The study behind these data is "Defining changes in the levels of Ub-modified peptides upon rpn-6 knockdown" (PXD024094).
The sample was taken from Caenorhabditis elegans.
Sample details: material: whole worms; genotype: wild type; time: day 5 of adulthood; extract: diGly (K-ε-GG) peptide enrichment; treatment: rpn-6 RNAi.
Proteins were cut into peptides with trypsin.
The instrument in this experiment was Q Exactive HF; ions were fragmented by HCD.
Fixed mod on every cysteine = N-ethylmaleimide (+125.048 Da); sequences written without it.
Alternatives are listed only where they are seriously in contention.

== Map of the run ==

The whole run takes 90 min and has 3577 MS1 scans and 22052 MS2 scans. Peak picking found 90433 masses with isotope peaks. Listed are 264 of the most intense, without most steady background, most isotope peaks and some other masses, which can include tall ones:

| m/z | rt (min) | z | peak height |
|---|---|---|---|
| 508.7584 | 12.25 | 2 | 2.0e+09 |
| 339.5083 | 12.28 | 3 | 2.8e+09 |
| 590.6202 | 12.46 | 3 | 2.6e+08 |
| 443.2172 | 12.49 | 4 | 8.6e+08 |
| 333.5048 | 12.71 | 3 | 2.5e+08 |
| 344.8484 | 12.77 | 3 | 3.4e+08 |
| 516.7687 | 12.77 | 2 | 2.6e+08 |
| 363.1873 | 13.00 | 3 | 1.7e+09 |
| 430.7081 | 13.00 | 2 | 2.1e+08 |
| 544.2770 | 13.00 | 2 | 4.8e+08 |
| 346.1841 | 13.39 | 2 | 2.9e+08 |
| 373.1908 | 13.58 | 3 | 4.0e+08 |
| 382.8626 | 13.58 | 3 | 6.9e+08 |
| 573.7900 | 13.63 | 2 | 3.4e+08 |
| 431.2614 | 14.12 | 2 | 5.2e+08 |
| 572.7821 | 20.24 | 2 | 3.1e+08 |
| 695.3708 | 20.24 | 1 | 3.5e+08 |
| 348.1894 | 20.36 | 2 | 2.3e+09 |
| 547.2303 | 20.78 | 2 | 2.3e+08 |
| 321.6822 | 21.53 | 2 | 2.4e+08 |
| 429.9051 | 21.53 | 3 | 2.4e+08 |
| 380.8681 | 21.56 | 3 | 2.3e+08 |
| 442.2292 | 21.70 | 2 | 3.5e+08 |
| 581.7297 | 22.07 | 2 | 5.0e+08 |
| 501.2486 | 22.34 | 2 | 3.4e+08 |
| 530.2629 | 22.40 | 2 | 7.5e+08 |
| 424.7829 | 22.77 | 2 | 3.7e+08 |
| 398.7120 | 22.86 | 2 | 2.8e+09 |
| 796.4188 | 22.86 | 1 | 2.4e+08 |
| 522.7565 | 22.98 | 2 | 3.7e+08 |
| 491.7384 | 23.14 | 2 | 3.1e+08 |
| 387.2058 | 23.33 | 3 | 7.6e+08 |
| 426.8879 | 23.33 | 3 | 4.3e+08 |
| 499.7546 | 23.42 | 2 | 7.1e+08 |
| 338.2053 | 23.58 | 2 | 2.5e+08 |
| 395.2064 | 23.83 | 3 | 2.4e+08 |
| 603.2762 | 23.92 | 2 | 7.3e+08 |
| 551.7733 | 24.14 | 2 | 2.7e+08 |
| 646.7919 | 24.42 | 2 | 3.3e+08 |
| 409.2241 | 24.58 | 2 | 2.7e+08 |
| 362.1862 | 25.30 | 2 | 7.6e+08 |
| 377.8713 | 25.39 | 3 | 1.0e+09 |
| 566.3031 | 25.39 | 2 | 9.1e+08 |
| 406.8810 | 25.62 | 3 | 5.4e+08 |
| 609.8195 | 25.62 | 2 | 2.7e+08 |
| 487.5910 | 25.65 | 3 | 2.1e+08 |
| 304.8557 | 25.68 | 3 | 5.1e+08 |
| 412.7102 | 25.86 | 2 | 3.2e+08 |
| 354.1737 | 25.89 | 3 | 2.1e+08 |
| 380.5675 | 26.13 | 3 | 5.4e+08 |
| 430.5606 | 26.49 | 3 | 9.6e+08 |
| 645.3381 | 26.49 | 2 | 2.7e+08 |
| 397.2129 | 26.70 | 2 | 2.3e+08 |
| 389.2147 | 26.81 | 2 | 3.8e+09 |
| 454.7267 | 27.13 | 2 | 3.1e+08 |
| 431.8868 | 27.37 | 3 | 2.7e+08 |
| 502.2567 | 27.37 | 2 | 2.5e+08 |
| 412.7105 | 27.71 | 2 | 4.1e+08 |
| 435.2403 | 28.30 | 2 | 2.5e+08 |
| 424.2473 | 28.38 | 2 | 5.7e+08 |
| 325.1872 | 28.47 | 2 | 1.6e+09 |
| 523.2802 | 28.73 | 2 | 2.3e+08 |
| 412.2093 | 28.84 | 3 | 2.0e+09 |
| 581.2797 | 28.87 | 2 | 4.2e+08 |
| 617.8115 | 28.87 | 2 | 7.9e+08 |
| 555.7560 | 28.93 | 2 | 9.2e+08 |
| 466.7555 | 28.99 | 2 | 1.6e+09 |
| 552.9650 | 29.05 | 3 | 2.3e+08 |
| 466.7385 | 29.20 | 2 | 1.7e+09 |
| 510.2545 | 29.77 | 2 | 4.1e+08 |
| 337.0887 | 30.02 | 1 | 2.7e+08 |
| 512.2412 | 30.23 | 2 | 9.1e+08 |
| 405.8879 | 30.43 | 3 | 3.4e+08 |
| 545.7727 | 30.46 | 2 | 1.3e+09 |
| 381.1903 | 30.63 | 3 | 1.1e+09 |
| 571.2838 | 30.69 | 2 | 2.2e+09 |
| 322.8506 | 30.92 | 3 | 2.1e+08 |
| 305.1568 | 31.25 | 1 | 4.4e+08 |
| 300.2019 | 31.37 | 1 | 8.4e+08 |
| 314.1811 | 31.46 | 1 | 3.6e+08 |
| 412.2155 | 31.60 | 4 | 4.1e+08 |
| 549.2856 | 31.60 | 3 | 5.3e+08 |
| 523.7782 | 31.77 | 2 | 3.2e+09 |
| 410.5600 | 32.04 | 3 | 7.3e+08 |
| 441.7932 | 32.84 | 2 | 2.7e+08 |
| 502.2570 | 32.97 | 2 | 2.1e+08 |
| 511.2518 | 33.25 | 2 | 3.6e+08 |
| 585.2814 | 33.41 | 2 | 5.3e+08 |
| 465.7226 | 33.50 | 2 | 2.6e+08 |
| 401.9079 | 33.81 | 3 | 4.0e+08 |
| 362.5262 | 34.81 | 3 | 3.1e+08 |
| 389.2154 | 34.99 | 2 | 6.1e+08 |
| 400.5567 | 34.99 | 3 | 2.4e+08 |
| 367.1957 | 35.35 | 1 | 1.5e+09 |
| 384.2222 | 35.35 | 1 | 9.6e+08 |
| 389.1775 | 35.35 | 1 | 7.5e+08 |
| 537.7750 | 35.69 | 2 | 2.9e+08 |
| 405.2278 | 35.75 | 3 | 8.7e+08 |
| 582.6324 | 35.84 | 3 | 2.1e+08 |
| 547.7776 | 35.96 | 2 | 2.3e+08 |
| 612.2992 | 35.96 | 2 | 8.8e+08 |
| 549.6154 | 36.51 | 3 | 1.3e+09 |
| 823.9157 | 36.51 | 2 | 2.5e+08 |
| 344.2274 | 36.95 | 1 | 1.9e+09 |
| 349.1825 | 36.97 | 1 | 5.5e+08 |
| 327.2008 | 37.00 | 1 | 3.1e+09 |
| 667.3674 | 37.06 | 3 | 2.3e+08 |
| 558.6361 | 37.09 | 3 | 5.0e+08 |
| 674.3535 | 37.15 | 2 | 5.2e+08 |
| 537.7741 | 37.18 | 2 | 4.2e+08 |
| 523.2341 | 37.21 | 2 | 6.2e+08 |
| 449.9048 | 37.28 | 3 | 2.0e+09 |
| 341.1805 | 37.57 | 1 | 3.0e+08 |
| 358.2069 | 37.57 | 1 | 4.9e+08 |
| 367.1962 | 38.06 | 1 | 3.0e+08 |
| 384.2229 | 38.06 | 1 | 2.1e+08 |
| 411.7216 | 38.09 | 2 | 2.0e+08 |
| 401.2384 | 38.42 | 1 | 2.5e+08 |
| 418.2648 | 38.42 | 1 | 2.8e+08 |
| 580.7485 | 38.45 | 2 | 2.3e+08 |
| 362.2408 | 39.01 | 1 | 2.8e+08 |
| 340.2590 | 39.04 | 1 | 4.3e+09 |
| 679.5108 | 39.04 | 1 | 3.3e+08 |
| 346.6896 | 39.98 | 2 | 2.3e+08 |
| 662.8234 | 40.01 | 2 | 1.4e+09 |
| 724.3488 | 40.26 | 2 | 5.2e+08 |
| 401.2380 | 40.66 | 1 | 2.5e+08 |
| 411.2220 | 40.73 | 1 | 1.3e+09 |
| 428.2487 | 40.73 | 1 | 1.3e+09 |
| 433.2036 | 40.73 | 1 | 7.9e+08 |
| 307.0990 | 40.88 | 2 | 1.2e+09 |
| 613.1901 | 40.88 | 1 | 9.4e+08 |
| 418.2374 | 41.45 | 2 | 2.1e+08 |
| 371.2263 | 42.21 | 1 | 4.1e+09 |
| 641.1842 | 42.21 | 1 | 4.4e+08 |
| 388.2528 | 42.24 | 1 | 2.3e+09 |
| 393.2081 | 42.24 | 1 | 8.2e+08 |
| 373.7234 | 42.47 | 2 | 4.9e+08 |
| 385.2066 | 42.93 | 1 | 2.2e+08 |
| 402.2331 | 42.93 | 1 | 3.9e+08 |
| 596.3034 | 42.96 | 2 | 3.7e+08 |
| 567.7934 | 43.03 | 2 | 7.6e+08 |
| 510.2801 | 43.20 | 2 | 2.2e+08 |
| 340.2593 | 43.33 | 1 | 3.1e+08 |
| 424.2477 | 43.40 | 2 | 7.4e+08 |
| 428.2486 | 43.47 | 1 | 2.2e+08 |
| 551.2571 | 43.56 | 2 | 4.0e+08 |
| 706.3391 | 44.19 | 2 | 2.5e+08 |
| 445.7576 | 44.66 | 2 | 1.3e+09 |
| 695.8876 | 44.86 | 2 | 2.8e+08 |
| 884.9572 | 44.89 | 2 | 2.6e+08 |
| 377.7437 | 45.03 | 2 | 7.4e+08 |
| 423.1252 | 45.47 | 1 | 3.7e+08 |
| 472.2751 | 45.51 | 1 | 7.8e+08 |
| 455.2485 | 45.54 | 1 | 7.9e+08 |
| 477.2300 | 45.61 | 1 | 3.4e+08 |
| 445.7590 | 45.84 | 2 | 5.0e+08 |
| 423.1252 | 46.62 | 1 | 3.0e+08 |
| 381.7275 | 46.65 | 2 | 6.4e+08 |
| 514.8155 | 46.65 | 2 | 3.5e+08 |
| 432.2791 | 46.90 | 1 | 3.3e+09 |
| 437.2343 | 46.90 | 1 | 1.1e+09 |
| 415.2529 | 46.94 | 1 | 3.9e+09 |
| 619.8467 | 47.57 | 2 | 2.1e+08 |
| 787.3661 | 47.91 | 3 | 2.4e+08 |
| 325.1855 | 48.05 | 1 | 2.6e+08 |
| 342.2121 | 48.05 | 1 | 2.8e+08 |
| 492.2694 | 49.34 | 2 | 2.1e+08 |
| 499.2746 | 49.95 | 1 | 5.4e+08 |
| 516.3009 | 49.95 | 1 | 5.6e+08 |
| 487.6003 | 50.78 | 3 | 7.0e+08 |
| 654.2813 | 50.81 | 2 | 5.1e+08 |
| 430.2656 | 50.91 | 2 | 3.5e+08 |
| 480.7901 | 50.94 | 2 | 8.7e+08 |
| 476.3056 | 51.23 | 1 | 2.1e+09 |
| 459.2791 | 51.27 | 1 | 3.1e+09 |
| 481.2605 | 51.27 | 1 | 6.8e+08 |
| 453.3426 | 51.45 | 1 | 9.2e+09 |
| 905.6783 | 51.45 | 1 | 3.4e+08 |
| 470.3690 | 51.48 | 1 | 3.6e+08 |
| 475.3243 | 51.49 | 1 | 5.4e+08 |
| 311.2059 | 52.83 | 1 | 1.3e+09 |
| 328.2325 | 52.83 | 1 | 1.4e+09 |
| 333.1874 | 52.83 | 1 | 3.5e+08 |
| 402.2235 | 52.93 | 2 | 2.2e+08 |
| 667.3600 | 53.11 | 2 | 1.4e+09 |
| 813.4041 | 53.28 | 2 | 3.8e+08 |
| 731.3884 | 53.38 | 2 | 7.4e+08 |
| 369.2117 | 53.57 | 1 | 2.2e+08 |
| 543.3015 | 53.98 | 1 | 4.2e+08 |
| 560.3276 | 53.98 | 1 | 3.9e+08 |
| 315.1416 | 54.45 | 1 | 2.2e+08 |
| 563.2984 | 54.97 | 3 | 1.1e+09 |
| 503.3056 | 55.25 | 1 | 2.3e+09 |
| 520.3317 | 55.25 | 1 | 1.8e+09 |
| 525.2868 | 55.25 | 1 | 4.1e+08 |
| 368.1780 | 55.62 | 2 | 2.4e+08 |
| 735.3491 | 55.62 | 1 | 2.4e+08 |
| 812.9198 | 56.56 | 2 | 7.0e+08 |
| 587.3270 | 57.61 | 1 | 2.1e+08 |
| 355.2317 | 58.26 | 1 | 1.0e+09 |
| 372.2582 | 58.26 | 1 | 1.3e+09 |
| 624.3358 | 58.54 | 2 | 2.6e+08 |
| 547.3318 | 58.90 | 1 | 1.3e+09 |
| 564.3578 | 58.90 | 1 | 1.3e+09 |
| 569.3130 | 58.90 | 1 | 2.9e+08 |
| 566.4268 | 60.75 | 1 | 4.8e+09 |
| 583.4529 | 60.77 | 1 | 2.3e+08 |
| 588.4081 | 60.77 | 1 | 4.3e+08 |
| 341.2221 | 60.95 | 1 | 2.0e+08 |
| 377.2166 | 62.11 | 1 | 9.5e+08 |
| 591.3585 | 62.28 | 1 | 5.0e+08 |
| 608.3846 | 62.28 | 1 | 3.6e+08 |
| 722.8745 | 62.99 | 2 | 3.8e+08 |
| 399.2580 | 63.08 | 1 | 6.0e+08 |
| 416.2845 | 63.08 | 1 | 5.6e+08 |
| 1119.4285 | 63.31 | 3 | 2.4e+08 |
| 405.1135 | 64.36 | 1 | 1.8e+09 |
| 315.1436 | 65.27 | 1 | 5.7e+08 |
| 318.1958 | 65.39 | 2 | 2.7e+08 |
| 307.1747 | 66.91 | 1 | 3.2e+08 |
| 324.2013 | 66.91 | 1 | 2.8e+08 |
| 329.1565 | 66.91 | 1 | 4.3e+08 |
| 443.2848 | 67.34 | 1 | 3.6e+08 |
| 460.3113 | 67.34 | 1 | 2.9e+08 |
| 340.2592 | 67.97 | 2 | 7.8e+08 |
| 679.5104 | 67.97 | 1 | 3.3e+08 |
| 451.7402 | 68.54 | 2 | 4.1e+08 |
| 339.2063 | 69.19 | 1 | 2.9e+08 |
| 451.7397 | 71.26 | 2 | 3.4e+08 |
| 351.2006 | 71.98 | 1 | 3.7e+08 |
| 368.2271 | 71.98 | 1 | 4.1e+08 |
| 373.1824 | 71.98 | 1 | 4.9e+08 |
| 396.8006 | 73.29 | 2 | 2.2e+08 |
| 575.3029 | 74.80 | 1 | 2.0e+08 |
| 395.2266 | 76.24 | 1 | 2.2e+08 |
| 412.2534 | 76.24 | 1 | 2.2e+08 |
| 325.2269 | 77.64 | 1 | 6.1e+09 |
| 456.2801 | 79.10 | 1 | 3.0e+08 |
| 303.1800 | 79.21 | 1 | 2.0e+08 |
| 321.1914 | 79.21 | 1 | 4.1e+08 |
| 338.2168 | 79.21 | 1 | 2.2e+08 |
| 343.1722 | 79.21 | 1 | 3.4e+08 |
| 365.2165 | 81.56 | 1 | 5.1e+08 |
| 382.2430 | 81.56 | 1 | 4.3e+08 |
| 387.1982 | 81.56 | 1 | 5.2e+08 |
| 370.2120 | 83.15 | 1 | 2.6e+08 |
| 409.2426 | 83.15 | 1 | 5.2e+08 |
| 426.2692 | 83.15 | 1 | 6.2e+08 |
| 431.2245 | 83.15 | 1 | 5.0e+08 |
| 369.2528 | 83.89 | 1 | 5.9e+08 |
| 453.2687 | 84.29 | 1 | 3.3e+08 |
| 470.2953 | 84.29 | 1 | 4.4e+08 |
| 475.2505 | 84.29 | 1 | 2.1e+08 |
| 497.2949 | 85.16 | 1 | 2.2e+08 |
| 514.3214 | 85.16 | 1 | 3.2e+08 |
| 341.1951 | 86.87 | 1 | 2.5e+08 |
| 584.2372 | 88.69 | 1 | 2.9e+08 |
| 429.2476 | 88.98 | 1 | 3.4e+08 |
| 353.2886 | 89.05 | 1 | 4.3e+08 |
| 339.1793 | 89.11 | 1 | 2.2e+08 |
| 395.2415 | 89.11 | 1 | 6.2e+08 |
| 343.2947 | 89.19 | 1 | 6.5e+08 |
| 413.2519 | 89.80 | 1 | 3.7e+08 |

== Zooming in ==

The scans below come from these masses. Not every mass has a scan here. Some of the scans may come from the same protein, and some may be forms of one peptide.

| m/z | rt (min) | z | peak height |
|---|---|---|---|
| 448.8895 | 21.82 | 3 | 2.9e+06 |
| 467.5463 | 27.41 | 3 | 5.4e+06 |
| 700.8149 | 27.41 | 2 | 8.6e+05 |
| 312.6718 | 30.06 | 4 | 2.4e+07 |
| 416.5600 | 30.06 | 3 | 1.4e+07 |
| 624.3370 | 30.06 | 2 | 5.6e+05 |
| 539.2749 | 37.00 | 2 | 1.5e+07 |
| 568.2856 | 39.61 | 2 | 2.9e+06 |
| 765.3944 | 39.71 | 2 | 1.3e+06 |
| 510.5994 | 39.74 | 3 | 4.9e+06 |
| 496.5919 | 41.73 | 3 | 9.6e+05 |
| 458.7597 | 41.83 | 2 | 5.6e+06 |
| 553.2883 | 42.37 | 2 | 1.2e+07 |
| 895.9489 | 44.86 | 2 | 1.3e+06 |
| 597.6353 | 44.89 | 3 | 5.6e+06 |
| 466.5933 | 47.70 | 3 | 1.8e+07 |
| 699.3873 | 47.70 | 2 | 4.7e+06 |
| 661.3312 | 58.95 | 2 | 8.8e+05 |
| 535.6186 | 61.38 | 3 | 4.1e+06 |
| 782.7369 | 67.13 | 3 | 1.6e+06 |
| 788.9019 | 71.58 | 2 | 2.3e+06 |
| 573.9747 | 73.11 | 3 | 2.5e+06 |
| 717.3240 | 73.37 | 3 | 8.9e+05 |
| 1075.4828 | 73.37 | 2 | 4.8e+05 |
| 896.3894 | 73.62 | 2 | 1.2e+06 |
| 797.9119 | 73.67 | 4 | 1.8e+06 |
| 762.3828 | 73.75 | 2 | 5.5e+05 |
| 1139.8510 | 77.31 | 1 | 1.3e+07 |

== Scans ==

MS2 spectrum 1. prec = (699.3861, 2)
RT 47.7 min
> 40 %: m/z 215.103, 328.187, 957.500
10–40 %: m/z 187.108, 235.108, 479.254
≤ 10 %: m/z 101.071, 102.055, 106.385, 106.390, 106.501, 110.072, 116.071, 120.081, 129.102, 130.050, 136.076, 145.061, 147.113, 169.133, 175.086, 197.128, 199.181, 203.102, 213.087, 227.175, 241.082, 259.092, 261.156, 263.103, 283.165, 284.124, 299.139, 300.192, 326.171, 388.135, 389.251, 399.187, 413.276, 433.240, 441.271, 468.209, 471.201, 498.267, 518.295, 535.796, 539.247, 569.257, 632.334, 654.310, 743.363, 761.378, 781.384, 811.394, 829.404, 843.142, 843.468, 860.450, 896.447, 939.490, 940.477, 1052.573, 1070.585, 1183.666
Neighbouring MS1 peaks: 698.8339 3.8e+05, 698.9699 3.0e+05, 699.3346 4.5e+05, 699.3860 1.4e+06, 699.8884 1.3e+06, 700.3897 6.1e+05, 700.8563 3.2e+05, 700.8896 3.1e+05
Potential peptides:
  DVLIPVENEK(+114.04)K (very strong, 99%)
Labelled peaks: immonium E = 102.055, y1-H2O = 129.102, y1 = 147.113, internal PV-CO = 169.133, a2 = 187.108, internal PV = 197.128, internal LI-CO = 199.181, b2 = 215.103, internal LI = 227.175, a3 = 300.192, internal PVE = 326.171, b3 = 328.187, y2 = 389.251, a4 = 413.276, b4 = 441.271, y7++ = 479.254, y3 = 518.295, y8++ = 535.796, internal PVENE = 569.257, y4 = 632.334, y5-H2O = 743.363, y5 = 761.378, internal PVENEK(+114.04) = 811.394, y6 = 860.450, y7-H2O = 939.490, y7-NH3 = 940.477, y7 = 957.500, y8-H2O = 1052.573, y8 = 1070.585, y9 = 1183.666

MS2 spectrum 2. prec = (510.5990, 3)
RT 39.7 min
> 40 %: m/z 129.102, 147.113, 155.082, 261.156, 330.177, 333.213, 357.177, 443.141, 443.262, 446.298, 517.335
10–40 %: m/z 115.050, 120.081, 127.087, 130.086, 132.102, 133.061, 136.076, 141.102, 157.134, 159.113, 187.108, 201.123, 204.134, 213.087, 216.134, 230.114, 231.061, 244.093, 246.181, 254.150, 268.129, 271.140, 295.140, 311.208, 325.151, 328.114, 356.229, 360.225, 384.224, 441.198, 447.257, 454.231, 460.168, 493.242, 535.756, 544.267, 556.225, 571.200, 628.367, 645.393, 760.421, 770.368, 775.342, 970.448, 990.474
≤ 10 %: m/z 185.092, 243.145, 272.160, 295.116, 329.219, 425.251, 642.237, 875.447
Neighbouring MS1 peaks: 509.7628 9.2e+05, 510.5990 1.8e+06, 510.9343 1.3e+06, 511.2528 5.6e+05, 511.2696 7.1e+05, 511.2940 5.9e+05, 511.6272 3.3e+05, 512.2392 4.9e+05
Potential peptides:
  SK(+114.04)LPDDDQAISVK (very strong, 99%)
Labelled peaks: y1-H2O = 129.102, y1-NH3 = 130.086, y1 = 147.113, internal SV-CO = 159.113, internal PD-CO = 185.092, internal SV = 187.108, internal IS = 201.123, internal PD = 213.087, internal DD = 231.061, internal DQ = 244.093, y2 = 246.181, internal AIS-H2O = 254.150, internal AIS = 272.160, internal PDD = 328.114, b2 = 330.177, y3 = 333.213, internal K(+114.04)L = 356.229, b3-H2O = 425.251, internal LPDD = 441.198, internal PDDD = 443.141, b3 = 443.262, y4 = 446.298, y5 = 517.335, y10-NH3++ = 535.756, y10++ = 544.267, internal PDDDQ = 571.200, y6-NH3 = 628.367, internal PDDDQA = 642.237, y6 = 645.393, y7 = 760.421, b6 = 770.368, y8 = 875.447, y9 = 990.474

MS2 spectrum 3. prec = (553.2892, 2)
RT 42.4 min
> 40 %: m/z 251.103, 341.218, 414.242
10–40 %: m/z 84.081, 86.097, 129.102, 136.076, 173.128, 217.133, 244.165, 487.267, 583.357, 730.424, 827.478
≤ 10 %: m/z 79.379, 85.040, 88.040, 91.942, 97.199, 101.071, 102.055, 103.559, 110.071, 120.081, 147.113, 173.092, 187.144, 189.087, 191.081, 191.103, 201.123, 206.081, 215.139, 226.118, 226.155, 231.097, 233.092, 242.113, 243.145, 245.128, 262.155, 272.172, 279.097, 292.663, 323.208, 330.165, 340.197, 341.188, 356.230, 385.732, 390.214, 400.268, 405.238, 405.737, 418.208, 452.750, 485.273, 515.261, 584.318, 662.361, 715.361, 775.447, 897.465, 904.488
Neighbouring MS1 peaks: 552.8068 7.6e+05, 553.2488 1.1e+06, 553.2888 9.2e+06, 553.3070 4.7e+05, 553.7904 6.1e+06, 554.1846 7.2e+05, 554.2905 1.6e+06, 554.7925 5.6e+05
Potential peptides:
  DYPFK(+114.04)PPK (very strong, 99%)
Labelled peaks: immonium K-NH3 = 84.081, a1 = 88.040, immonium F = 120.081, y1-H2O = 129.102, immonium Y = 136.076, y1 = 147.113, internal PF-CO = 217.133, y2-H2O = 226.155, y2 = 244.165, internal PF = 245.128, a2 = 251.103, b2 = 279.097, y3-H2O = 323.208, internal K(+114.04)P = 340.197, y3 = 341.218, internal FK(+114.04) = 390.214, y6++ = 414.242, internal PFK(+114.04) = 487.267, y4 = 583.357, internal PFK(+114.04)P = 584.318, y5 = 730.424, y6 = 827.478

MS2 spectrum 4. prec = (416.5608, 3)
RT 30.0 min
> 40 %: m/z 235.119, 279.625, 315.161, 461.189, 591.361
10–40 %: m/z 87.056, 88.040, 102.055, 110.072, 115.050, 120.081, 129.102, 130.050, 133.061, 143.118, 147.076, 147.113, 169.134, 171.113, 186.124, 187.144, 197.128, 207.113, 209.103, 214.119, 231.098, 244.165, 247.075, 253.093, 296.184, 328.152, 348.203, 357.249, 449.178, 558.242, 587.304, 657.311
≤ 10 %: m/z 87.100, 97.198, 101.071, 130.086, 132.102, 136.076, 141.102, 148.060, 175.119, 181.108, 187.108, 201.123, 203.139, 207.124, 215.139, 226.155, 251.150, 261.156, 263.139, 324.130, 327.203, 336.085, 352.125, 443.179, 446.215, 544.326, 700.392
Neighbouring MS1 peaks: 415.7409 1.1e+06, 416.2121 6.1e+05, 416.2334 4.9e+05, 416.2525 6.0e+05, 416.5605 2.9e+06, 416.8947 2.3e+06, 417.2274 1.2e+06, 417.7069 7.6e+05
Potential peptides:
  HAHDPVPHLPK (very strong, 99%)
Labelled peaks: immonium D = 88.040, immonium H = 110.072, y1-H2O = 129.102, y1-NH3 = 130.086, y1 = 147.113, internal PV-CO = 169.134, a2 = 181.108, internal PV = 197.128, internal PH-CO = 207.124, b2 = 209.103, y2-H2O = 226.155, b4++ = 231.098, internal PH = 235.119, y2 = 244.165, internal HL = 251.150, internal HD = 253.093, b5++ = 279.625, y5++ = 296.184, internal AHD = 324.130, b3-H2O = 328.152, internal PHL = 348.203, y3 = 357.249, b4-H2O = 443.179, b8++ = 446.215, b4 = 461.189, internal PVPHL = 544.326, b5 = 558.242, y5 = 591.361, b6 = 657.311

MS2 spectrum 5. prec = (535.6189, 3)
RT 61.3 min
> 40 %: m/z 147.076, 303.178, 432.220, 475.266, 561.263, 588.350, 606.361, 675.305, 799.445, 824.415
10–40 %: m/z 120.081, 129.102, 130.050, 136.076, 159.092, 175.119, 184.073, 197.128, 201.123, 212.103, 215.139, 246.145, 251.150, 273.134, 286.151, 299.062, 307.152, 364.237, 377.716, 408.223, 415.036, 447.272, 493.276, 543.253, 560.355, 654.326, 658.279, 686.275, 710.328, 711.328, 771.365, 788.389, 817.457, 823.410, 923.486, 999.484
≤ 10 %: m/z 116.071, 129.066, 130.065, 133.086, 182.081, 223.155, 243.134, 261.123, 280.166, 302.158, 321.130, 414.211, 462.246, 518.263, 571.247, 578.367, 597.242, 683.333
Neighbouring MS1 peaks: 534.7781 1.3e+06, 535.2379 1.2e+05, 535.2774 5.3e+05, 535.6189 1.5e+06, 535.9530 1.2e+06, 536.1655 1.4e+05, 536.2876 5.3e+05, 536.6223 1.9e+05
Potential peptides:
  EILHLPNLNEEQR (very strong, 99%)
Labelled peaks: y1 = 175.119, internal PN = 212.103, a2 = 215.139, internal LH-CO = 223.155, b2 = 243.134, internal LH = 251.150, y2-NH3 = 286.151, y2 = 303.178, internal ILH = 364.237, y3-H2O = 414.211, y3 = 432.220, internal HLPN = 462.246, b4-H2O = 475.266, b4 = 493.276, y4-H2O = 543.253, y4 = 561.263, a5 = 578.367, b5-H2O = 588.350, b5 = 606.361, y5-NH3 = 658.279, y5 = 675.305, y6-NH3 = 771.365, y6 = 788.389, b7-H2O = 799.445, b7 = 817.457, y8 = 999.484

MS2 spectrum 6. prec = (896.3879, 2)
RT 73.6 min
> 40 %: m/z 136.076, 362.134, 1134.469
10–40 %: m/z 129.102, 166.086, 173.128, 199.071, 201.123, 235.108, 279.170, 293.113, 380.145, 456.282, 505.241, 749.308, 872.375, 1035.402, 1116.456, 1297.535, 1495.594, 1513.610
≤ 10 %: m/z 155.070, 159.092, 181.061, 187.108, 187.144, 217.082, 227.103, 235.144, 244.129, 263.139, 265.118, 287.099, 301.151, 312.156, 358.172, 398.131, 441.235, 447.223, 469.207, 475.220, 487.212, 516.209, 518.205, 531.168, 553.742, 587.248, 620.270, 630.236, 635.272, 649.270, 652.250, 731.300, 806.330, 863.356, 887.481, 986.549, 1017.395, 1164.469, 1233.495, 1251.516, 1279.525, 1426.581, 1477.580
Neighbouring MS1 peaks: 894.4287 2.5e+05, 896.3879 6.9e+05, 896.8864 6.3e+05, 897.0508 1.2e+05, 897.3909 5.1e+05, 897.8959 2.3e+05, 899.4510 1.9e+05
Potential peptides:
  DFK(+114.04)DEGGGDVYESIF (very strong, 99%)
Labelled peaks: immonium Y = 136.076, y1 = 166.086, internal SI-CO = 173.128, internal ES-H2O = 199.071, internal SI = 201.123, internal ES = 217.082, a2 = 235.108, internal VY-CO = 235.144, internal VY = 263.139, internal YE-CO = 265.118, y2 = 279.170, internal GGGD = 287.099, internal YE = 293.113, internal K(+114.04)D = 358.172, internal YES-H2O = 362.134, internal YES = 380.145, internal K(+114.04)DE-H2O = 469.207, internal K(+114.04)DE = 487.212, b3 = 505.241, b9++ = 518.205, b4 = 620.270, b11++ = 649.270, b5-H2O = 731.300, b5 = 749.308, b6 = 806.330, b7 = 863.356, b9-H2O = 1017.395, b9 = 1035.402, b10-H2O = 1116.456, b10 = 1134.469, b11-H2O = 1279.525, b11 = 1297.535, b12 = 1426.581, b13-H2O = 1495.594, b13 = 1513.610

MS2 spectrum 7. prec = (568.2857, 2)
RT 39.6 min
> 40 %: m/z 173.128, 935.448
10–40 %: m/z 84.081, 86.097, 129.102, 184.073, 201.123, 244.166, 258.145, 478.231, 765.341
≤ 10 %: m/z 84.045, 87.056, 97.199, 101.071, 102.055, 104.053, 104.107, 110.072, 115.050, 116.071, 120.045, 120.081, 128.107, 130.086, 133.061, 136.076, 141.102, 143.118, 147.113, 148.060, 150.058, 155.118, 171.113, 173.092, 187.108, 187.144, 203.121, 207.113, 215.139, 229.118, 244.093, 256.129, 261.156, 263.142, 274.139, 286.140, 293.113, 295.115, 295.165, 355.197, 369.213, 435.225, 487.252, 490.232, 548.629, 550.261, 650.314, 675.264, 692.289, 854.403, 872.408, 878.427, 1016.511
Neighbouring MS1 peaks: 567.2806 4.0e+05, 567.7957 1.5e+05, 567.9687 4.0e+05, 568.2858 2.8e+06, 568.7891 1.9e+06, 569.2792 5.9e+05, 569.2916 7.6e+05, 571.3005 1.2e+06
Potential peptides:
  TVGIDYNEPK (very strong, 99%)
Labelled peaks: immonium E-H2O = 84.045, immonium K-NH3 = 84.081, immonium L/I = 86.097, immonium N = 87.056, immonium E = 102.055, y1-H2O = 129.102, y1-NH3 = 130.086, immonium Y = 136.076, internal GI-CO = 143.118, y1 = 147.113, internal GI = 171.113, a2 = 173.128, b2 = 201.123, internal ID = 229.118, internal NE = 244.093, y2 = 244.166, b3 = 258.145, internal GID = 286.140, y3-H2O = 355.197, y4 = 487.252, y5 = 650.314, y6 = 765.341, y7 = 878.427, y8 = 935.448, y9-H2O = 1016.511

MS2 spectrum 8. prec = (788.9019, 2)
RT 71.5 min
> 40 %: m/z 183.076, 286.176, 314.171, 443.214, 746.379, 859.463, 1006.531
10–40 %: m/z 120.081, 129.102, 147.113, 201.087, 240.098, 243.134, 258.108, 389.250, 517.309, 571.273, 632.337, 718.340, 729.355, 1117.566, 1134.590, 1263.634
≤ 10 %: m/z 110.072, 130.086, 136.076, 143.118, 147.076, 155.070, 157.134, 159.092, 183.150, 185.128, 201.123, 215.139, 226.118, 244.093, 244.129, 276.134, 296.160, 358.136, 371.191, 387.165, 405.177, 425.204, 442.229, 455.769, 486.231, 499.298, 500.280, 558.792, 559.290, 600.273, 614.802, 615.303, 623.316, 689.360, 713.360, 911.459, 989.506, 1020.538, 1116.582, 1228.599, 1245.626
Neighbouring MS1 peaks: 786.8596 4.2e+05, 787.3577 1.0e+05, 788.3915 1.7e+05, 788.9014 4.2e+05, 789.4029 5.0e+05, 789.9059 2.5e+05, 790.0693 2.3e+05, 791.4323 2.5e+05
Potential peptides:
  (+42.01)-SALEQFINDQK(+114.04)K (very strong, 99%)
Labelled peaks: immonium F = 120.081, y1-H2O = 129.102, y1-NH3 = 130.086, y1 = 147.113, internal AL-CO = 157.134, b2-H2O = 183.076, internal AL = 185.128, b2 = 201.087, internal LE-CO = 215.139, internal EQ-H2O = 240.098, internal LE = 243.134, internal DQ = 244.093, internal EQ = 258.108, internal QF = 276.134, a3 = 286.176, b3-H2O = 296.160, b3 = 314.171, internal NDQ = 358.136, internal LEQ = 371.191, internal EQF-H2O = 387.165, y2 = 389.250, internal EQF = 405.177, b4-H2O = 425.204, internal ALEQ = 442.229, b4 = 443.214, internal DQK(+114.04) = 486.231, y3-H2O = 499.298, y3-NH3 = 500.280, y3 = 517.309, y8-H2O++ = 558.792, y8-NH3++ = 559.290, b5 = 571.273, internal NDQK(+114.04) = 600.273, y4-NH3 = 615.303, y9-H2O++ = 623.316, y4 = 632.337, b6 = 718.340, y5-NH3 = 729.355, y5 = 746.379, y6 = 859.463, y7-NH3 = 989.506, y7 = 1006.531, y8-H2O = 1116.582, y8-NH3 = 1117.566, y8 = 1134.590, y9-H2O = 1245.626, y9 = 1263.634

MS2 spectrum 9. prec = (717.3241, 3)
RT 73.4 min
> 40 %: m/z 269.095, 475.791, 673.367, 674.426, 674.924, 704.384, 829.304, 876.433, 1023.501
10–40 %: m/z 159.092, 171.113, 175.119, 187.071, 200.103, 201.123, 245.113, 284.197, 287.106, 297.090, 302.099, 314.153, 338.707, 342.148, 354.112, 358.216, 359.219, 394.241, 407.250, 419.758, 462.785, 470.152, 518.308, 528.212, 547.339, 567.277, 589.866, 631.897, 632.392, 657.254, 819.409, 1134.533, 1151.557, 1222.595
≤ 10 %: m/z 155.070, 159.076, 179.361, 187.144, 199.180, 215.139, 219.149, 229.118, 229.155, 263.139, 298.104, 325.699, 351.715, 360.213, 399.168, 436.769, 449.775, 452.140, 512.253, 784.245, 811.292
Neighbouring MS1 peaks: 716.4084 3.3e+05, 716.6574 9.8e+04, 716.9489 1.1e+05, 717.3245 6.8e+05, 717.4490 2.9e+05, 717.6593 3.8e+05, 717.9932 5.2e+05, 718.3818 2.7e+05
Potential peptides:
  CIGEEGDVAQFGDWTK(+114.04)R (very strong, 99%)
Labelled peaks: internal GE-CO = 159.076, immonium W = 159.092, internal IG = 171.113, y1 = 175.119, internal GE = 187.071, internal AQ = 200.103, internal EGD = 302.099, a2 = 314.153, b2 = 342.148, b3 = 399.168, y7++ = 512.253, y3 = 518.308, b4 = 528.212, y8-H2O++ = 567.277, b5 = 657.254, y4 = 704.384, b7-H2O = 811.292, y5 = 819.409, b7 = 829.304, y6 = 876.433, y7 = 1023.501, y8-NH3 = 1134.533, y8 = 1151.557, y9 = 1222.595

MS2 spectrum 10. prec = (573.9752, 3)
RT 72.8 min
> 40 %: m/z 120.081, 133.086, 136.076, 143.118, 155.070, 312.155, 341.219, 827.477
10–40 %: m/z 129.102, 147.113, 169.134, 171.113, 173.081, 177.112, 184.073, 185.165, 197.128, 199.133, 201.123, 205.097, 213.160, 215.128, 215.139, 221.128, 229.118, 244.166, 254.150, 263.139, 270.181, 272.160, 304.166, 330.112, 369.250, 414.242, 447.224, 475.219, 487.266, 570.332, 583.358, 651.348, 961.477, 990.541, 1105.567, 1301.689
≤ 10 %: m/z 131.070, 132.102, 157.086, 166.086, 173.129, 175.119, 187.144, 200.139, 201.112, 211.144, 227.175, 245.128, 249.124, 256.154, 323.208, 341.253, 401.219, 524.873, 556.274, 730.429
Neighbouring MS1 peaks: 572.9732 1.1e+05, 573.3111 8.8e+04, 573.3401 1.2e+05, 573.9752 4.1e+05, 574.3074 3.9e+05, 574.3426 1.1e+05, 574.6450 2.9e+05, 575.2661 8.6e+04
Against scan 3, the neutral mass is about 614.34 Da heavier. Shared peaks include scan 3's y1, y2, y3, y4, y5, y6 and y6++.
Potential peptides:
  GITFPVDYPFK(+114.04)PPK (very strong, 99%)
Labelled peaks: immonium F = 120.081, y1-H2O = 129.102, immonium Y = 136.076, a2 = 143.118, y1 = 147.113, internal PV-CO = 169.134, b2 = 171.113, internal IT-CO = 187.144, internal PV = 197.128, internal IT = 215.139, internal TF-CO = 221.128, y2 = 244.166, internal FP = 245.128, internal TF = 249.124, b3-H2O = 254.150, b3 = 272.160, internal PVD = 312.155, y3-H2O = 323.208, y3 = 341.219, b4-H2O = 401.219, y6++ = 414.242, internal PVDY = 475.219, internal PFK(+114.04) = 487.266, y4 = 583.358, y10++ = 651.348, y5 = 730.429, y6 = 827.477, y7 = 990.541, y8 = 1105.567, y10 = 1301.689

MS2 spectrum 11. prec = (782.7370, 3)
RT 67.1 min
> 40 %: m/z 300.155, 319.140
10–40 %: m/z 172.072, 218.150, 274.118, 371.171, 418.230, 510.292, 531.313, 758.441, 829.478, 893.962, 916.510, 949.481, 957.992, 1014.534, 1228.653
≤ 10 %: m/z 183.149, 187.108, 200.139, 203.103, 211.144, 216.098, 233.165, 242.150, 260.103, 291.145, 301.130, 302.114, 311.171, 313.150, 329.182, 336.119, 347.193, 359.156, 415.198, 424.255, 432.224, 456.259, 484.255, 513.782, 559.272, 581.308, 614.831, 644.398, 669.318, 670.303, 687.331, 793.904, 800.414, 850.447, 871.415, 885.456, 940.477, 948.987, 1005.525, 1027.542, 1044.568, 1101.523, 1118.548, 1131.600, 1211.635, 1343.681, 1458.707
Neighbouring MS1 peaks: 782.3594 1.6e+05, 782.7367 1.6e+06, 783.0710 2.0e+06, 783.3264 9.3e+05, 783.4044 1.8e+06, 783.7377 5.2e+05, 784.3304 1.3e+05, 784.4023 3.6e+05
Potential peptides:
  NGFIQSLKDDPSQSANLLAEAK (very strong, 99%)
Labelled peaks: b2 = 172.072, y2-H2O = 200.139, internal QS = 216.098, y2 = 218.150, internal IQ = 242.150, a3 = 291.145, b3-H2O = 301.130, b3-NH3 = 302.114, internal PSQ = 313.150, b3 = 319.140, y3-H2O = 329.182, y3 = 347.193, internal KDD = 359.156, b4-NH3 = 415.198, y4 = 418.230, b4 = 432.224, y10-H2O++ = 513.782, y5 = 531.313, y12++ = 614.831, y6 = 644.398, y7 = 758.441, y15++ = 793.904, y8 = 829.478, y16++ = 850.447, y17-NH3++ = 885.456, y17++ = 893.962, y9 = 916.510, y18-H2O++ = 948.987, y18-NH3++ = 949.481, y18++ = 957.992, y19-H2O++ = 1005.525, y19++ = 1014.534, y10-NH3 = 1027.542, y10 = 1044.568, b10-NH3 = 1101.523, b10 = 1118.548, y11 = 1131.600, y12-NH3 = 1211.635, y12 = 1228.653, y13 = 1343.681, y14 = 1458.707

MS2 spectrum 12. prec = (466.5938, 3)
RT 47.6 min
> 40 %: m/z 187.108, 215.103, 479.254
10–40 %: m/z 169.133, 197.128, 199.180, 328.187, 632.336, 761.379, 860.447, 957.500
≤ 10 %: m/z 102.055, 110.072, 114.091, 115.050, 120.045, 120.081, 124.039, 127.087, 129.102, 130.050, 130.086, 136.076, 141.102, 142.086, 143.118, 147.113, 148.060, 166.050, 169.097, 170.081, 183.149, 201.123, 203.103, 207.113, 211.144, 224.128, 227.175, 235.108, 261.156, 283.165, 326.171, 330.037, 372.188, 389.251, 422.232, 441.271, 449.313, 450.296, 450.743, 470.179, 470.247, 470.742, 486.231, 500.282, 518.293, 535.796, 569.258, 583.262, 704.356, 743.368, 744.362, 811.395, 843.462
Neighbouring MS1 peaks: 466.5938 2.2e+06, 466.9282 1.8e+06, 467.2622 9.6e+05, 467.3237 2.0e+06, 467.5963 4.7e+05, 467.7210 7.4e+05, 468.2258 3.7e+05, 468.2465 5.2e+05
Same neutral mass as scan 1, in a different charge state and at about the same time. The peaks in common include that scan's y2, y3, y4, y5, y6, y7, y7++ and y8++.
Potential peptides:
  DVLIPVENEK(+114.04)K (very strong, 99%)
Labelled peaks: immonium E = 102.055, y1-H2O = 129.102, y1-NH3 = 130.086, y1 = 147.113, internal PV-CO = 169.133, internal IP-CO = 183.149, a2 = 187.108, internal PV = 197.128, internal LI-CO = 199.180, internal IP = 211.144, b2 = 215.103, internal LI = 227.175, internal PVE = 326.171, b3 = 328.187, y5-H2O++ = 372.188, y2 = 389.251, b4 = 441.271, y7-H2O++ = 470.247, y7-NH3++ = 470.742, y7++ = 479.254, internal NEK(+114.04) = 486.231, y3-H2O = 500.282, y3 = 518.293, y8++ = 535.796, internal PVENE = 569.258, y4 = 632.336, y5-H2O = 743.368, y5 = 761.379, internal PVENEK(+114.04) = 811.395, y6 = 860.447, y7 = 957.500

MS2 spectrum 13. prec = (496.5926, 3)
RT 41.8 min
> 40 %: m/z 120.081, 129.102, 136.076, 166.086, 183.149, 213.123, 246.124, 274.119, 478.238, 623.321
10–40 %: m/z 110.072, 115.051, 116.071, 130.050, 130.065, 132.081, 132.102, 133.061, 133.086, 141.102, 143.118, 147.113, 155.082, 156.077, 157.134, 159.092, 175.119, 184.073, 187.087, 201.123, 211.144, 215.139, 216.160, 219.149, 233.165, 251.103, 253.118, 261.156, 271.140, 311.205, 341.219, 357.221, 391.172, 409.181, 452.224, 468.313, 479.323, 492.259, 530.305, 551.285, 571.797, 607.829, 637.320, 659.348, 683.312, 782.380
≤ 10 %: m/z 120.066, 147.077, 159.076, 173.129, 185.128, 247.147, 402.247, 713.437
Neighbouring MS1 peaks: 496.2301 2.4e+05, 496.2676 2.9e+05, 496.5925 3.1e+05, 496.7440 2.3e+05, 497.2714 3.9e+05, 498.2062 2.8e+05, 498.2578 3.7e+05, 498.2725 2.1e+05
Potential peptides:
  SWIAEK(+114.04)EQQVR (moderate, 80%)
  other (very weak, 20%)
Labelled peaks: immonium W = 159.092, y1 = 175.119, a2 = 246.124, b2 = 274.119, y3 = 402.247, y4 = 530.305, y8++ = 551.285, y9++ = 607.829, y5 = 659.348

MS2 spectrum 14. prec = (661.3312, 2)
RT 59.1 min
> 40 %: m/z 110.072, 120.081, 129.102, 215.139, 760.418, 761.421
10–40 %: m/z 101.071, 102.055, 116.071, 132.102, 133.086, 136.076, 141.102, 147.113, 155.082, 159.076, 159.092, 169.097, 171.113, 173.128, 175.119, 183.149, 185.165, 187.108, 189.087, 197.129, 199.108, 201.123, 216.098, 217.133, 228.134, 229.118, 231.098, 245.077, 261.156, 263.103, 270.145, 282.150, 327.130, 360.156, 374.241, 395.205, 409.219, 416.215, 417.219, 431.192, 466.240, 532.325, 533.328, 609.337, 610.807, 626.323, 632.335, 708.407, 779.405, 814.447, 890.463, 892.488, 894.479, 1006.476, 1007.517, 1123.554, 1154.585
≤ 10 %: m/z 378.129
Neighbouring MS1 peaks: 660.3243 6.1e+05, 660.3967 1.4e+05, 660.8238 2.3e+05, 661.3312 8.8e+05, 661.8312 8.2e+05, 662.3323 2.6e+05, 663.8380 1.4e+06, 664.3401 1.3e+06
Potential peptides:
  TPGGDWVTVGHPV (very strong, 99%)
Labelled peaks: immonium H = 110.072, immonium W = 159.092, a2 = 171.113, y2-H2O = 197.129, b2 = 199.108, y2 = 215.139, a3 = 228.134, internal PGGD = 327.130, internal TVGH = 395.205, y4 = 409.219, y6 = 609.337, y12++ = 610.807, y7 = 708.407, y8 = 894.479, y11 = 1123.554

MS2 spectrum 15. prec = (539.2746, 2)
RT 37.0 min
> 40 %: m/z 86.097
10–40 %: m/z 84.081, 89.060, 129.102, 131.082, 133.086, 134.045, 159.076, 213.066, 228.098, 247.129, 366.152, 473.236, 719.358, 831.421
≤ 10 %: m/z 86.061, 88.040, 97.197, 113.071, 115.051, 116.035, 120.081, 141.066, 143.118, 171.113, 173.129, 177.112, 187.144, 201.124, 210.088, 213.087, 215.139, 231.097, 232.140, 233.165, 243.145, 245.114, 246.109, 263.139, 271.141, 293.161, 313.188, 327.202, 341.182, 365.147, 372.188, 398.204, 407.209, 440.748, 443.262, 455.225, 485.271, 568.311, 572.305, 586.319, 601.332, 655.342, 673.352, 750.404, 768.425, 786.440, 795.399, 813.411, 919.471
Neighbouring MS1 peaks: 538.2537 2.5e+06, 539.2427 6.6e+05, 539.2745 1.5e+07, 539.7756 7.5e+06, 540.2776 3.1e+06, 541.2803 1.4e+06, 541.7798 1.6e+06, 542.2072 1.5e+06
Potential peptides:
  GTSLK(+114.04)ETID (very strong, 99%)
Labelled peaks: immonium L/I = 86.097, immonium D = 88.040, y1-H2O = 116.035, a2 = 131.082, y1 = 134.045, b2-H2O = 141.066, b2 = 159.076, internal SL-CO = 173.129, internal TI-CO = 187.144, internal SL = 201.124, internal ET-H2O = 213.087, internal TI = 215.139, b3-H2O = 228.098, internal ET = 231.097, b3 = 246.109, y2 = 247.129, b4-H2O = 341.182, internal K(+114.04)E = 372.188, b7-H2O++ = 407.209, internal SLK(+114.04) = 443.262, internal K(+114.04)ET-H2O = 455.225, internal K(+114.04)ET = 473.236, internal LK(+114.04)E = 485.271, internal SLK(+114.04)E = 572.305, internal LK(+114.04)ET = 586.319, b5 = 601.332, y5 = 719.358, b7-H2O = 813.411, b7 = 831.421, y7 = 919.471

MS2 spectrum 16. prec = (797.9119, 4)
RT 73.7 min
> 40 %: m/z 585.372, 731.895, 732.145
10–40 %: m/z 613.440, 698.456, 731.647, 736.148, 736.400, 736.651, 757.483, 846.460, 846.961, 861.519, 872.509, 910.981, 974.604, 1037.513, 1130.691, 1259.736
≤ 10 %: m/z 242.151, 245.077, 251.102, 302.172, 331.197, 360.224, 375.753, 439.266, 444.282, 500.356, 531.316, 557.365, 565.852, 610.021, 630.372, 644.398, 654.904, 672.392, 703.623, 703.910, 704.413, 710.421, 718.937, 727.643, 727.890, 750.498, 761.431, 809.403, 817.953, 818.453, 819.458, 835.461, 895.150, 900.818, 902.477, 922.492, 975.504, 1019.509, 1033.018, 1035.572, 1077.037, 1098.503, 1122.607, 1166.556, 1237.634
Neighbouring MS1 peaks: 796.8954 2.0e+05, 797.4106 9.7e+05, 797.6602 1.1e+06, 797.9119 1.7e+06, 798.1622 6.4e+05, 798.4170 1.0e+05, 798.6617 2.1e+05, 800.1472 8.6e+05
Potential peptides:
  TVTTKLIDYSDEEGNNFEGVLYIPKNVK as its M+2 isotope (very strong, 99%)
Labelled peaks: b3 = 302.172, internal TTK = 331.197, y3 = 360.224, internal PKNV = 439.266, internal TTKL = 444.282, b5 = 531.316, y10++ = 565.852, y5 = 585.372, y11++ = 630.372, b6 = 644.398, y6 = 698.456, y12++ = 703.910, y12++ isotope = 704.413, b7 = 757.483, y14++ = 817.953, y14++ isotope = 818.453, y15++ = 846.460, y15++ isotope = 846.961, y7 = 861.519, b8 = 872.509, y16++ = 910.981, y8 = 974.604, y17++ = 975.504, y18++ = 1033.018, b9 = 1035.572, b20-NH3++ = 1098.503, b10 = 1122.607, y10 = 1130.691, b11 = 1237.634, y11 = 1259.736

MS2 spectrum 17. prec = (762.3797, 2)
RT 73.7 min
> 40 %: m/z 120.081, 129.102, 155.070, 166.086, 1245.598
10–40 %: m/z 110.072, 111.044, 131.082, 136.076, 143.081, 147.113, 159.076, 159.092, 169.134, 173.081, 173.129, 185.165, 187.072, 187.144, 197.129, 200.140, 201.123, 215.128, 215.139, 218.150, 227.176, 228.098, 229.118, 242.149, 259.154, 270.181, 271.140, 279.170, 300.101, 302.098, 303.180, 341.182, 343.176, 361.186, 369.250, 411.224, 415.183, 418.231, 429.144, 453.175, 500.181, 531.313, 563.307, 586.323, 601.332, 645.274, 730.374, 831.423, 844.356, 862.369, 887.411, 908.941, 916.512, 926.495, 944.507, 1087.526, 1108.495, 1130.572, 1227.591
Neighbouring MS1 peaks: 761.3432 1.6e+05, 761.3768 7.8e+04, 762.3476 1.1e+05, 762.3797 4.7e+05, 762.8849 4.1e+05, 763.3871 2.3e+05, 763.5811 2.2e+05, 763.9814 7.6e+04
Against scan 15, the neutral mass is about 446.21 Da heavier. Shared peaks include scan 15's b2, b5 and b7.
Potential peptides:
  GTSLK(+114.04)ETIDADIF (very strong, 99%)
Labelled peaks: immonium F = 120.081, a2 = 131.082, b2 = 159.076, y1 = 166.086, b3-H2O = 228.098, y2 = 279.170, internal DAD = 302.098, b4-H2O = 341.182, internal IDAD = 415.183, internal LK(+114.04)ET = 586.323, b5 = 601.332, b6 = 730.374, b7 = 831.423, a8 = 916.512, b8-H2O = 926.495, b8 = 944.507, b10 = 1130.572, b11-H2O = 1227.591, b11 = 1245.598

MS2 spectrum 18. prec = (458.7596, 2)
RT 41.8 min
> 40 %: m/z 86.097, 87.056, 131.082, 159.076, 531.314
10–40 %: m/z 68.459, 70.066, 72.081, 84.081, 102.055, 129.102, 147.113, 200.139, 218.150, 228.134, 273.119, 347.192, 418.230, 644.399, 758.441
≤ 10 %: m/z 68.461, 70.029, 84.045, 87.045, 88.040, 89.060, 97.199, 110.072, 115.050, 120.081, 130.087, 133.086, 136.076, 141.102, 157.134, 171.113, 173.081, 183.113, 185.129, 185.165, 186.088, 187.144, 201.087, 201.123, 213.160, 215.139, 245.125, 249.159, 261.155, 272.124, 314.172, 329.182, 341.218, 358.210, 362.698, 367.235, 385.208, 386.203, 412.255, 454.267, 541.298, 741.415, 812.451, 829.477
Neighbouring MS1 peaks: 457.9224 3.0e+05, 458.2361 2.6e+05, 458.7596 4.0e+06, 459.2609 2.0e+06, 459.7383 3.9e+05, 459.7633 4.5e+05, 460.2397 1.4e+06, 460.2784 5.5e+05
Relative to scan 11, the neutral mass is about 1429.68 Da lighter. Shared peaks include that scan's y2, y3, y4, y5, y6, y7 and y8.
Potential peptides:
  SANLLAEAK (very strong, 99%)
Labelled peaks: immonium E-H2O = 84.045, immonium K-NH3 = 84.081, immonium L/I = 86.097, immonium N = 87.056, immonium E = 102.055, y1-H2O = 129.102, y1-NH3 = 130.087, a2 = 131.082, y1 = 147.113, internal LA-CO = 157.134, b2 = 159.076, internal LA = 185.129, internal AN = 186.088, y2-H2O = 200.139, internal AE = 201.087, y2-NH3 = 201.123, y2 = 218.150, internal NL = 228.134, a3 = 245.125, internal AEA = 272.124, b3 = 273.119, internal LAE = 314.172, y3-H2O = 329.182, internal NLL = 341.218, y3 = 347.192, a4 = 358.210, internal LAEA = 385.208, b4 = 386.203, internal ANLL = 412.255, y4 = 418.230, y5 = 531.314, y6 = 644.399, y7-NH3 = 741.415, y7 = 758.441, y8-NH3 = 812.451, y8 = 829.477

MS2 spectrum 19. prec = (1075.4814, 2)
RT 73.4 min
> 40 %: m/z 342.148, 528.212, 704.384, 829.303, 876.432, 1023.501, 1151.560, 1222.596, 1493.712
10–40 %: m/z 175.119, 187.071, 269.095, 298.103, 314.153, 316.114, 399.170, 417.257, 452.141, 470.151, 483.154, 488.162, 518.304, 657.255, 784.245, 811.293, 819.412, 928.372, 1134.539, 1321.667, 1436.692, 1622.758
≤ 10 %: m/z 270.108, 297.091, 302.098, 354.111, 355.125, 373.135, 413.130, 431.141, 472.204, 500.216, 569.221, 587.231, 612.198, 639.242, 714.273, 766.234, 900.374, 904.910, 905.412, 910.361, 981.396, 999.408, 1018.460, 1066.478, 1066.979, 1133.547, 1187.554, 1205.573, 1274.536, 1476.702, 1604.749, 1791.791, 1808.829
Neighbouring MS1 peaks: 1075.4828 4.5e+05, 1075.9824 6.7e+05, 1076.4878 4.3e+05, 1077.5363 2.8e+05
The same neutral mass as scan 9, at another charge and at about the same time. The peaks in common include that scan's y1, y3, y4, y5, y6, y7, y8 and y9.
Potential peptides:
  CIGEEGDVAQFGDWTK(+114.04)R (very strong, 99%)
Labelled peaks: y1 = 175.119, internal GE = 187.071, internal GEE-H2O = 298.103, internal EGD = 302.098, a2 = 314.153, internal GEE = 316.114, b2 = 342.148, internal GEEG = 373.135, b3 = 399.170, y2 = 417.257, internal EEGD = 431.141, a4 = 500.216, y3 = 518.304, b4 = 528.212, b5-H2O = 639.242, b5 = 657.255, y4 = 704.384, b6 = 714.273, b7-H2O = 811.293, y5 = 819.412, b7 = 829.303, y6 = 876.432, a8 = 900.374, y15++ = 904.910, y15++ isotope = 905.412, b8-H2O = 910.361, b8 = 928.372, b9-H2O = 981.396, b9 = 999.408, y7 = 1023.501, p-H2O++ = 1066.478, p-NH3++ = 1066.979, y8-H2O = 1133.547, y8-NH3 = 1134.539, y8 = 1151.560, y9-NH3 = 1205.573, y9 = 1222.596, b11 = 1274.536, y10 = 1321.667, y11 = 1436.692, y12 = 1493.712, y13-H2O = 1604.749, y13 = 1622.758, y15-NH3 = 1791.791, y15 = 1808.829

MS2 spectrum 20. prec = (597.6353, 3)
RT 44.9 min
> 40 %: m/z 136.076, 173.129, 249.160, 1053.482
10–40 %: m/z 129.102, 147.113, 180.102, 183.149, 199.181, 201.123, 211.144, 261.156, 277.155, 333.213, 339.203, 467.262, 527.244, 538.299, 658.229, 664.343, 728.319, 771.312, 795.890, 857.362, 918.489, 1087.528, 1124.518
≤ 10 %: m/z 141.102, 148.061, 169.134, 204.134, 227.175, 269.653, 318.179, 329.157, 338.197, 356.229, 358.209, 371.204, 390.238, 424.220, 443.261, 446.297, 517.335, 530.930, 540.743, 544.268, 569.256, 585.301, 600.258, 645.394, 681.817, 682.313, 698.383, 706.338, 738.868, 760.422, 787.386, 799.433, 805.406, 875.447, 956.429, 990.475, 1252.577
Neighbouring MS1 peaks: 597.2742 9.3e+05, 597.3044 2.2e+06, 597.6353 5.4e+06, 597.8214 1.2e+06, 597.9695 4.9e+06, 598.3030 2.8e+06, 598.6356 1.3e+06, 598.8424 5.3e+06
Potential peptides:
  IM(+15.99)SK(+114.04)LPDDDQAISVK as its M+1 isotope (strong, 90%)
Labelled peaks: y1-H2O = 129.102, y1 = 147.113, y3 = 333.213, y4 = 446.297, y5 = 517.335, y10++ = 544.268, y6 = 645.394, y7 = 760.422, y8 = 875.447, y9 = 990.475, y10 = 1087.528

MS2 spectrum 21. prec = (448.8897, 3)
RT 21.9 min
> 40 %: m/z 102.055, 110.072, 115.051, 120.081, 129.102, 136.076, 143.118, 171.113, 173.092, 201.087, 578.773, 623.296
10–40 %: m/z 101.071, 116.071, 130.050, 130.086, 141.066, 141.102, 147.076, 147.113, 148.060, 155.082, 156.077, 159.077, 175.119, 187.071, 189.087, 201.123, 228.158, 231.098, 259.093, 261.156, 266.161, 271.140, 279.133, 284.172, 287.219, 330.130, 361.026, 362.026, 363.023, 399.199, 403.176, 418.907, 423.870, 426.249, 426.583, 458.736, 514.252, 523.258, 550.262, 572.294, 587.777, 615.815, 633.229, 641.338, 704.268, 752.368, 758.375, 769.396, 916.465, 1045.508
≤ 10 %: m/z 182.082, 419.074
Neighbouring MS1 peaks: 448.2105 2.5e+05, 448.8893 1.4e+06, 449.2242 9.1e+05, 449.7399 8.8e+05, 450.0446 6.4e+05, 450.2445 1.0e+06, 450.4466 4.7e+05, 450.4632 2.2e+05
Potential peptides:
  VAEEFQK(+114.04)DHK (very strong, 99%)
Labelled peaks: immonium Q = 101.071, immonium E = 102.055, immonium H = 110.072, immonium F = 120.081, y1-H2O = 129.102, y1-NH3 = 130.086, a2 = 143.118, y1 = 147.113, b2 = 171.113, internal AE-CO = 173.092, internal AE = 201.087, internal EE-CO = 231.098, internal EE = 259.093, y2-H2O = 266.161, y2 = 284.172, internal AEE = 330.130, y3 = 399.199, y6++ = 458.736, y7-H2O++ = 514.252, y7++ = 523.258, y8-H2O++ = 578.773, y8++ = 587.777, y9++ = 623.296, y4 = 641.338, y5-NH3 = 752.368, y5 = 769.396, y6 = 916.465, y7 = 1045.508

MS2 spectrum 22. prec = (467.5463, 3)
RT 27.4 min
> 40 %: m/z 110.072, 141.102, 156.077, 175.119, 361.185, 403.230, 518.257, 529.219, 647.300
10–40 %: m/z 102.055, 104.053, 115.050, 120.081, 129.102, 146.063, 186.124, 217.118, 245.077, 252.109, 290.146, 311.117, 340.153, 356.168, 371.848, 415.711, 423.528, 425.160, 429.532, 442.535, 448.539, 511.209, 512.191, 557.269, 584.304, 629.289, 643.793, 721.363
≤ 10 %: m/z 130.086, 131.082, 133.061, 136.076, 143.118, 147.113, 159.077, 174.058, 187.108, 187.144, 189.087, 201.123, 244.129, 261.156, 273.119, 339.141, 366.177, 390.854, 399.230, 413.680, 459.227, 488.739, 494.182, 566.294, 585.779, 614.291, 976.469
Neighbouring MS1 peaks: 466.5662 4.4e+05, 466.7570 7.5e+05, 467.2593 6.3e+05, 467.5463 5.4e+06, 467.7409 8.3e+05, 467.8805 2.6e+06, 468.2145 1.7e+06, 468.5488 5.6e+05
Potential peptides:
  (+42.01)-MHNSK(+114.04)EDLDR (very strong, 99%)
Labelled peaks: immonium E = 102.055, immonium M = 104.053, immonium H = 110.072, a1 = 146.063, b1 = 174.058, y1 = 175.119, internal ED = 245.077, internal HN = 252.109, y2-NH3 = 273.119, y2 = 290.146, b2 = 311.117, internal HNS = 339.141, y3 = 403.230, b3 = 425.160, y7++ = 488.739, b4-H2O = 494.182, b4 = 512.191, y4 = 518.257, y9++ = 614.291, y5-H2O = 629.289, y5 = 647.300, y7 = 976.469

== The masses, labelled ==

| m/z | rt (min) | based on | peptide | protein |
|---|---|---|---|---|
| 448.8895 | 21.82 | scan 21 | VAEEFQK(+114.04)DHK | ubc-18 |
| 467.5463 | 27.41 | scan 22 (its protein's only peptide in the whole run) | (+42.01)-MHNSK(+114.04)EDLDR | Uncharacterized protein (Q8MQH0) (rests on one peptide) |
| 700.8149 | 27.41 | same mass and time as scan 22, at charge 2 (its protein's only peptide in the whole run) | (+42.01)-MHNSK(+114.04)EDLDR | Uncharacterized protein (Q8MQH0) (rests on one peptide) |
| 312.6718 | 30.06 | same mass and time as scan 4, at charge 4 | HAHDPVPHLPK | Fungal lipase-type domain-containing protein (H2KZV5) |
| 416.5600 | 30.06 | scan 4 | HAHDPVPHLPK | Fungal lipase-type domain-containing protein (H2KZV5) |
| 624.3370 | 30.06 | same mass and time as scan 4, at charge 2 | HAHDPVPHLPK | Fungal lipase-type domain-containing protein (H2KZV5) |
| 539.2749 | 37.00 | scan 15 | GTSLK(+114.04)ETID | eol-1 |
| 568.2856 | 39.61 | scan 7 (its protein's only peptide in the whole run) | TVGIDYNEPK | pcca-1 (rests on one peptide) |
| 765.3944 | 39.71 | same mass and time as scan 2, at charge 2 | SK(+114.04)LPDDDQAISVK | eol-1 |
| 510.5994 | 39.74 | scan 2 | SK(+114.04)LPDDDQAISVK | eol-1 |
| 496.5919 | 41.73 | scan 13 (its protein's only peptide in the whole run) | SWIAEK(+114.04)EQQVR (uncertain) | spc-1, if the peptide is right (rests on one peptide) |
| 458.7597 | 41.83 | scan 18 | SANLLAEAK | spa of Staphylococcus aureus, a contaminant |
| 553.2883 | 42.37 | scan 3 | DYPFK(+114.04)PPK | ubc-18 (or a close relative) |
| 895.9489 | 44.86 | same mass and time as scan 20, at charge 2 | IM(+15.99)SK(+114.04)LPDDDQAISVK as its M+1 isotope | eol-1 |
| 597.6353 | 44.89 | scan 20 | IM(+15.99)SK(+114.04)LPDDDQAISVK as its M+1 isotope | eol-1 |
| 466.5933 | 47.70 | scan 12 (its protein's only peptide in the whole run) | DVLIPVENEK(+114.04)K | pgp-8 (rests on one peptide) |
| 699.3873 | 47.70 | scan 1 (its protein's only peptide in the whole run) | DVLIPVENEK(+114.04)K | pgp-8 (rests on one peptide) |
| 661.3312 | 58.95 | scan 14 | TPGGDWVTVGHPV | unc-22 |
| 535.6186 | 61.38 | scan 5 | EILHLPNLNEEQR | spa of Staphylococcus aureus, a contaminant |
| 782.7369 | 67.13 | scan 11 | NGFIQSLKDDPSQSANLLAEAK | spa of Staphylococcus aureus, a contaminant |
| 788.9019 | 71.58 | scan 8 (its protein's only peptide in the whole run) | (+42.01)-SALEQFINDQK(+114.04)K | sftd-3 (rests on one peptide) |
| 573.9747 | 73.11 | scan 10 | GITFPVDYPFK(+114.04)PPK | ubc-18 |
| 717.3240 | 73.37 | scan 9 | CIGEEGDVAQFGDWTK(+114.04)R | pbs-4 |
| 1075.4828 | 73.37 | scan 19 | CIGEEGDVAQFGDWTK(+114.04)R | pbs-4 |
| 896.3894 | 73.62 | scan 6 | DFK(+114.04)DEGGGDVYESIF | eol-1 |
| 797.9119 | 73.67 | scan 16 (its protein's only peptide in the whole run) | TVTTKLIDYSDEEGNNFEGVLYIPKNVK as its M+2 isotope | Dienelactone hydrolase domain-containing protein (Q18926) (rests on one peptide) |
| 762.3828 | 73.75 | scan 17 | GTSLK(+114.04)ETIDADIF | eol-1 |
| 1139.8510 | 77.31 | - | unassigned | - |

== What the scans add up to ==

- Scans 2, 6, 15, 17 and 20: 5 peptides of Decapping nuclease (eol-1, A5JYX9). These scans cover residues 52-66, 76-88 and 273-287 of its 316 residues.
- Scans 3, 10 and 21: 3 peptides of Ubiquitin-conjugating enzyme E2 ubc-18 (ubc-18, Q21633). These scans cover residues 54-67 and 125-134 of its 153 residues. 1 of the peptides could also come from a close relative.
- Scans 5, 11 and 18: 3 peptides of Immunoglobulin G-binding protein A (spa, P38507, Staphylococcus aureus), a common contaminant. These scans cover residues 181-202 and 226-238 of its 508 residues.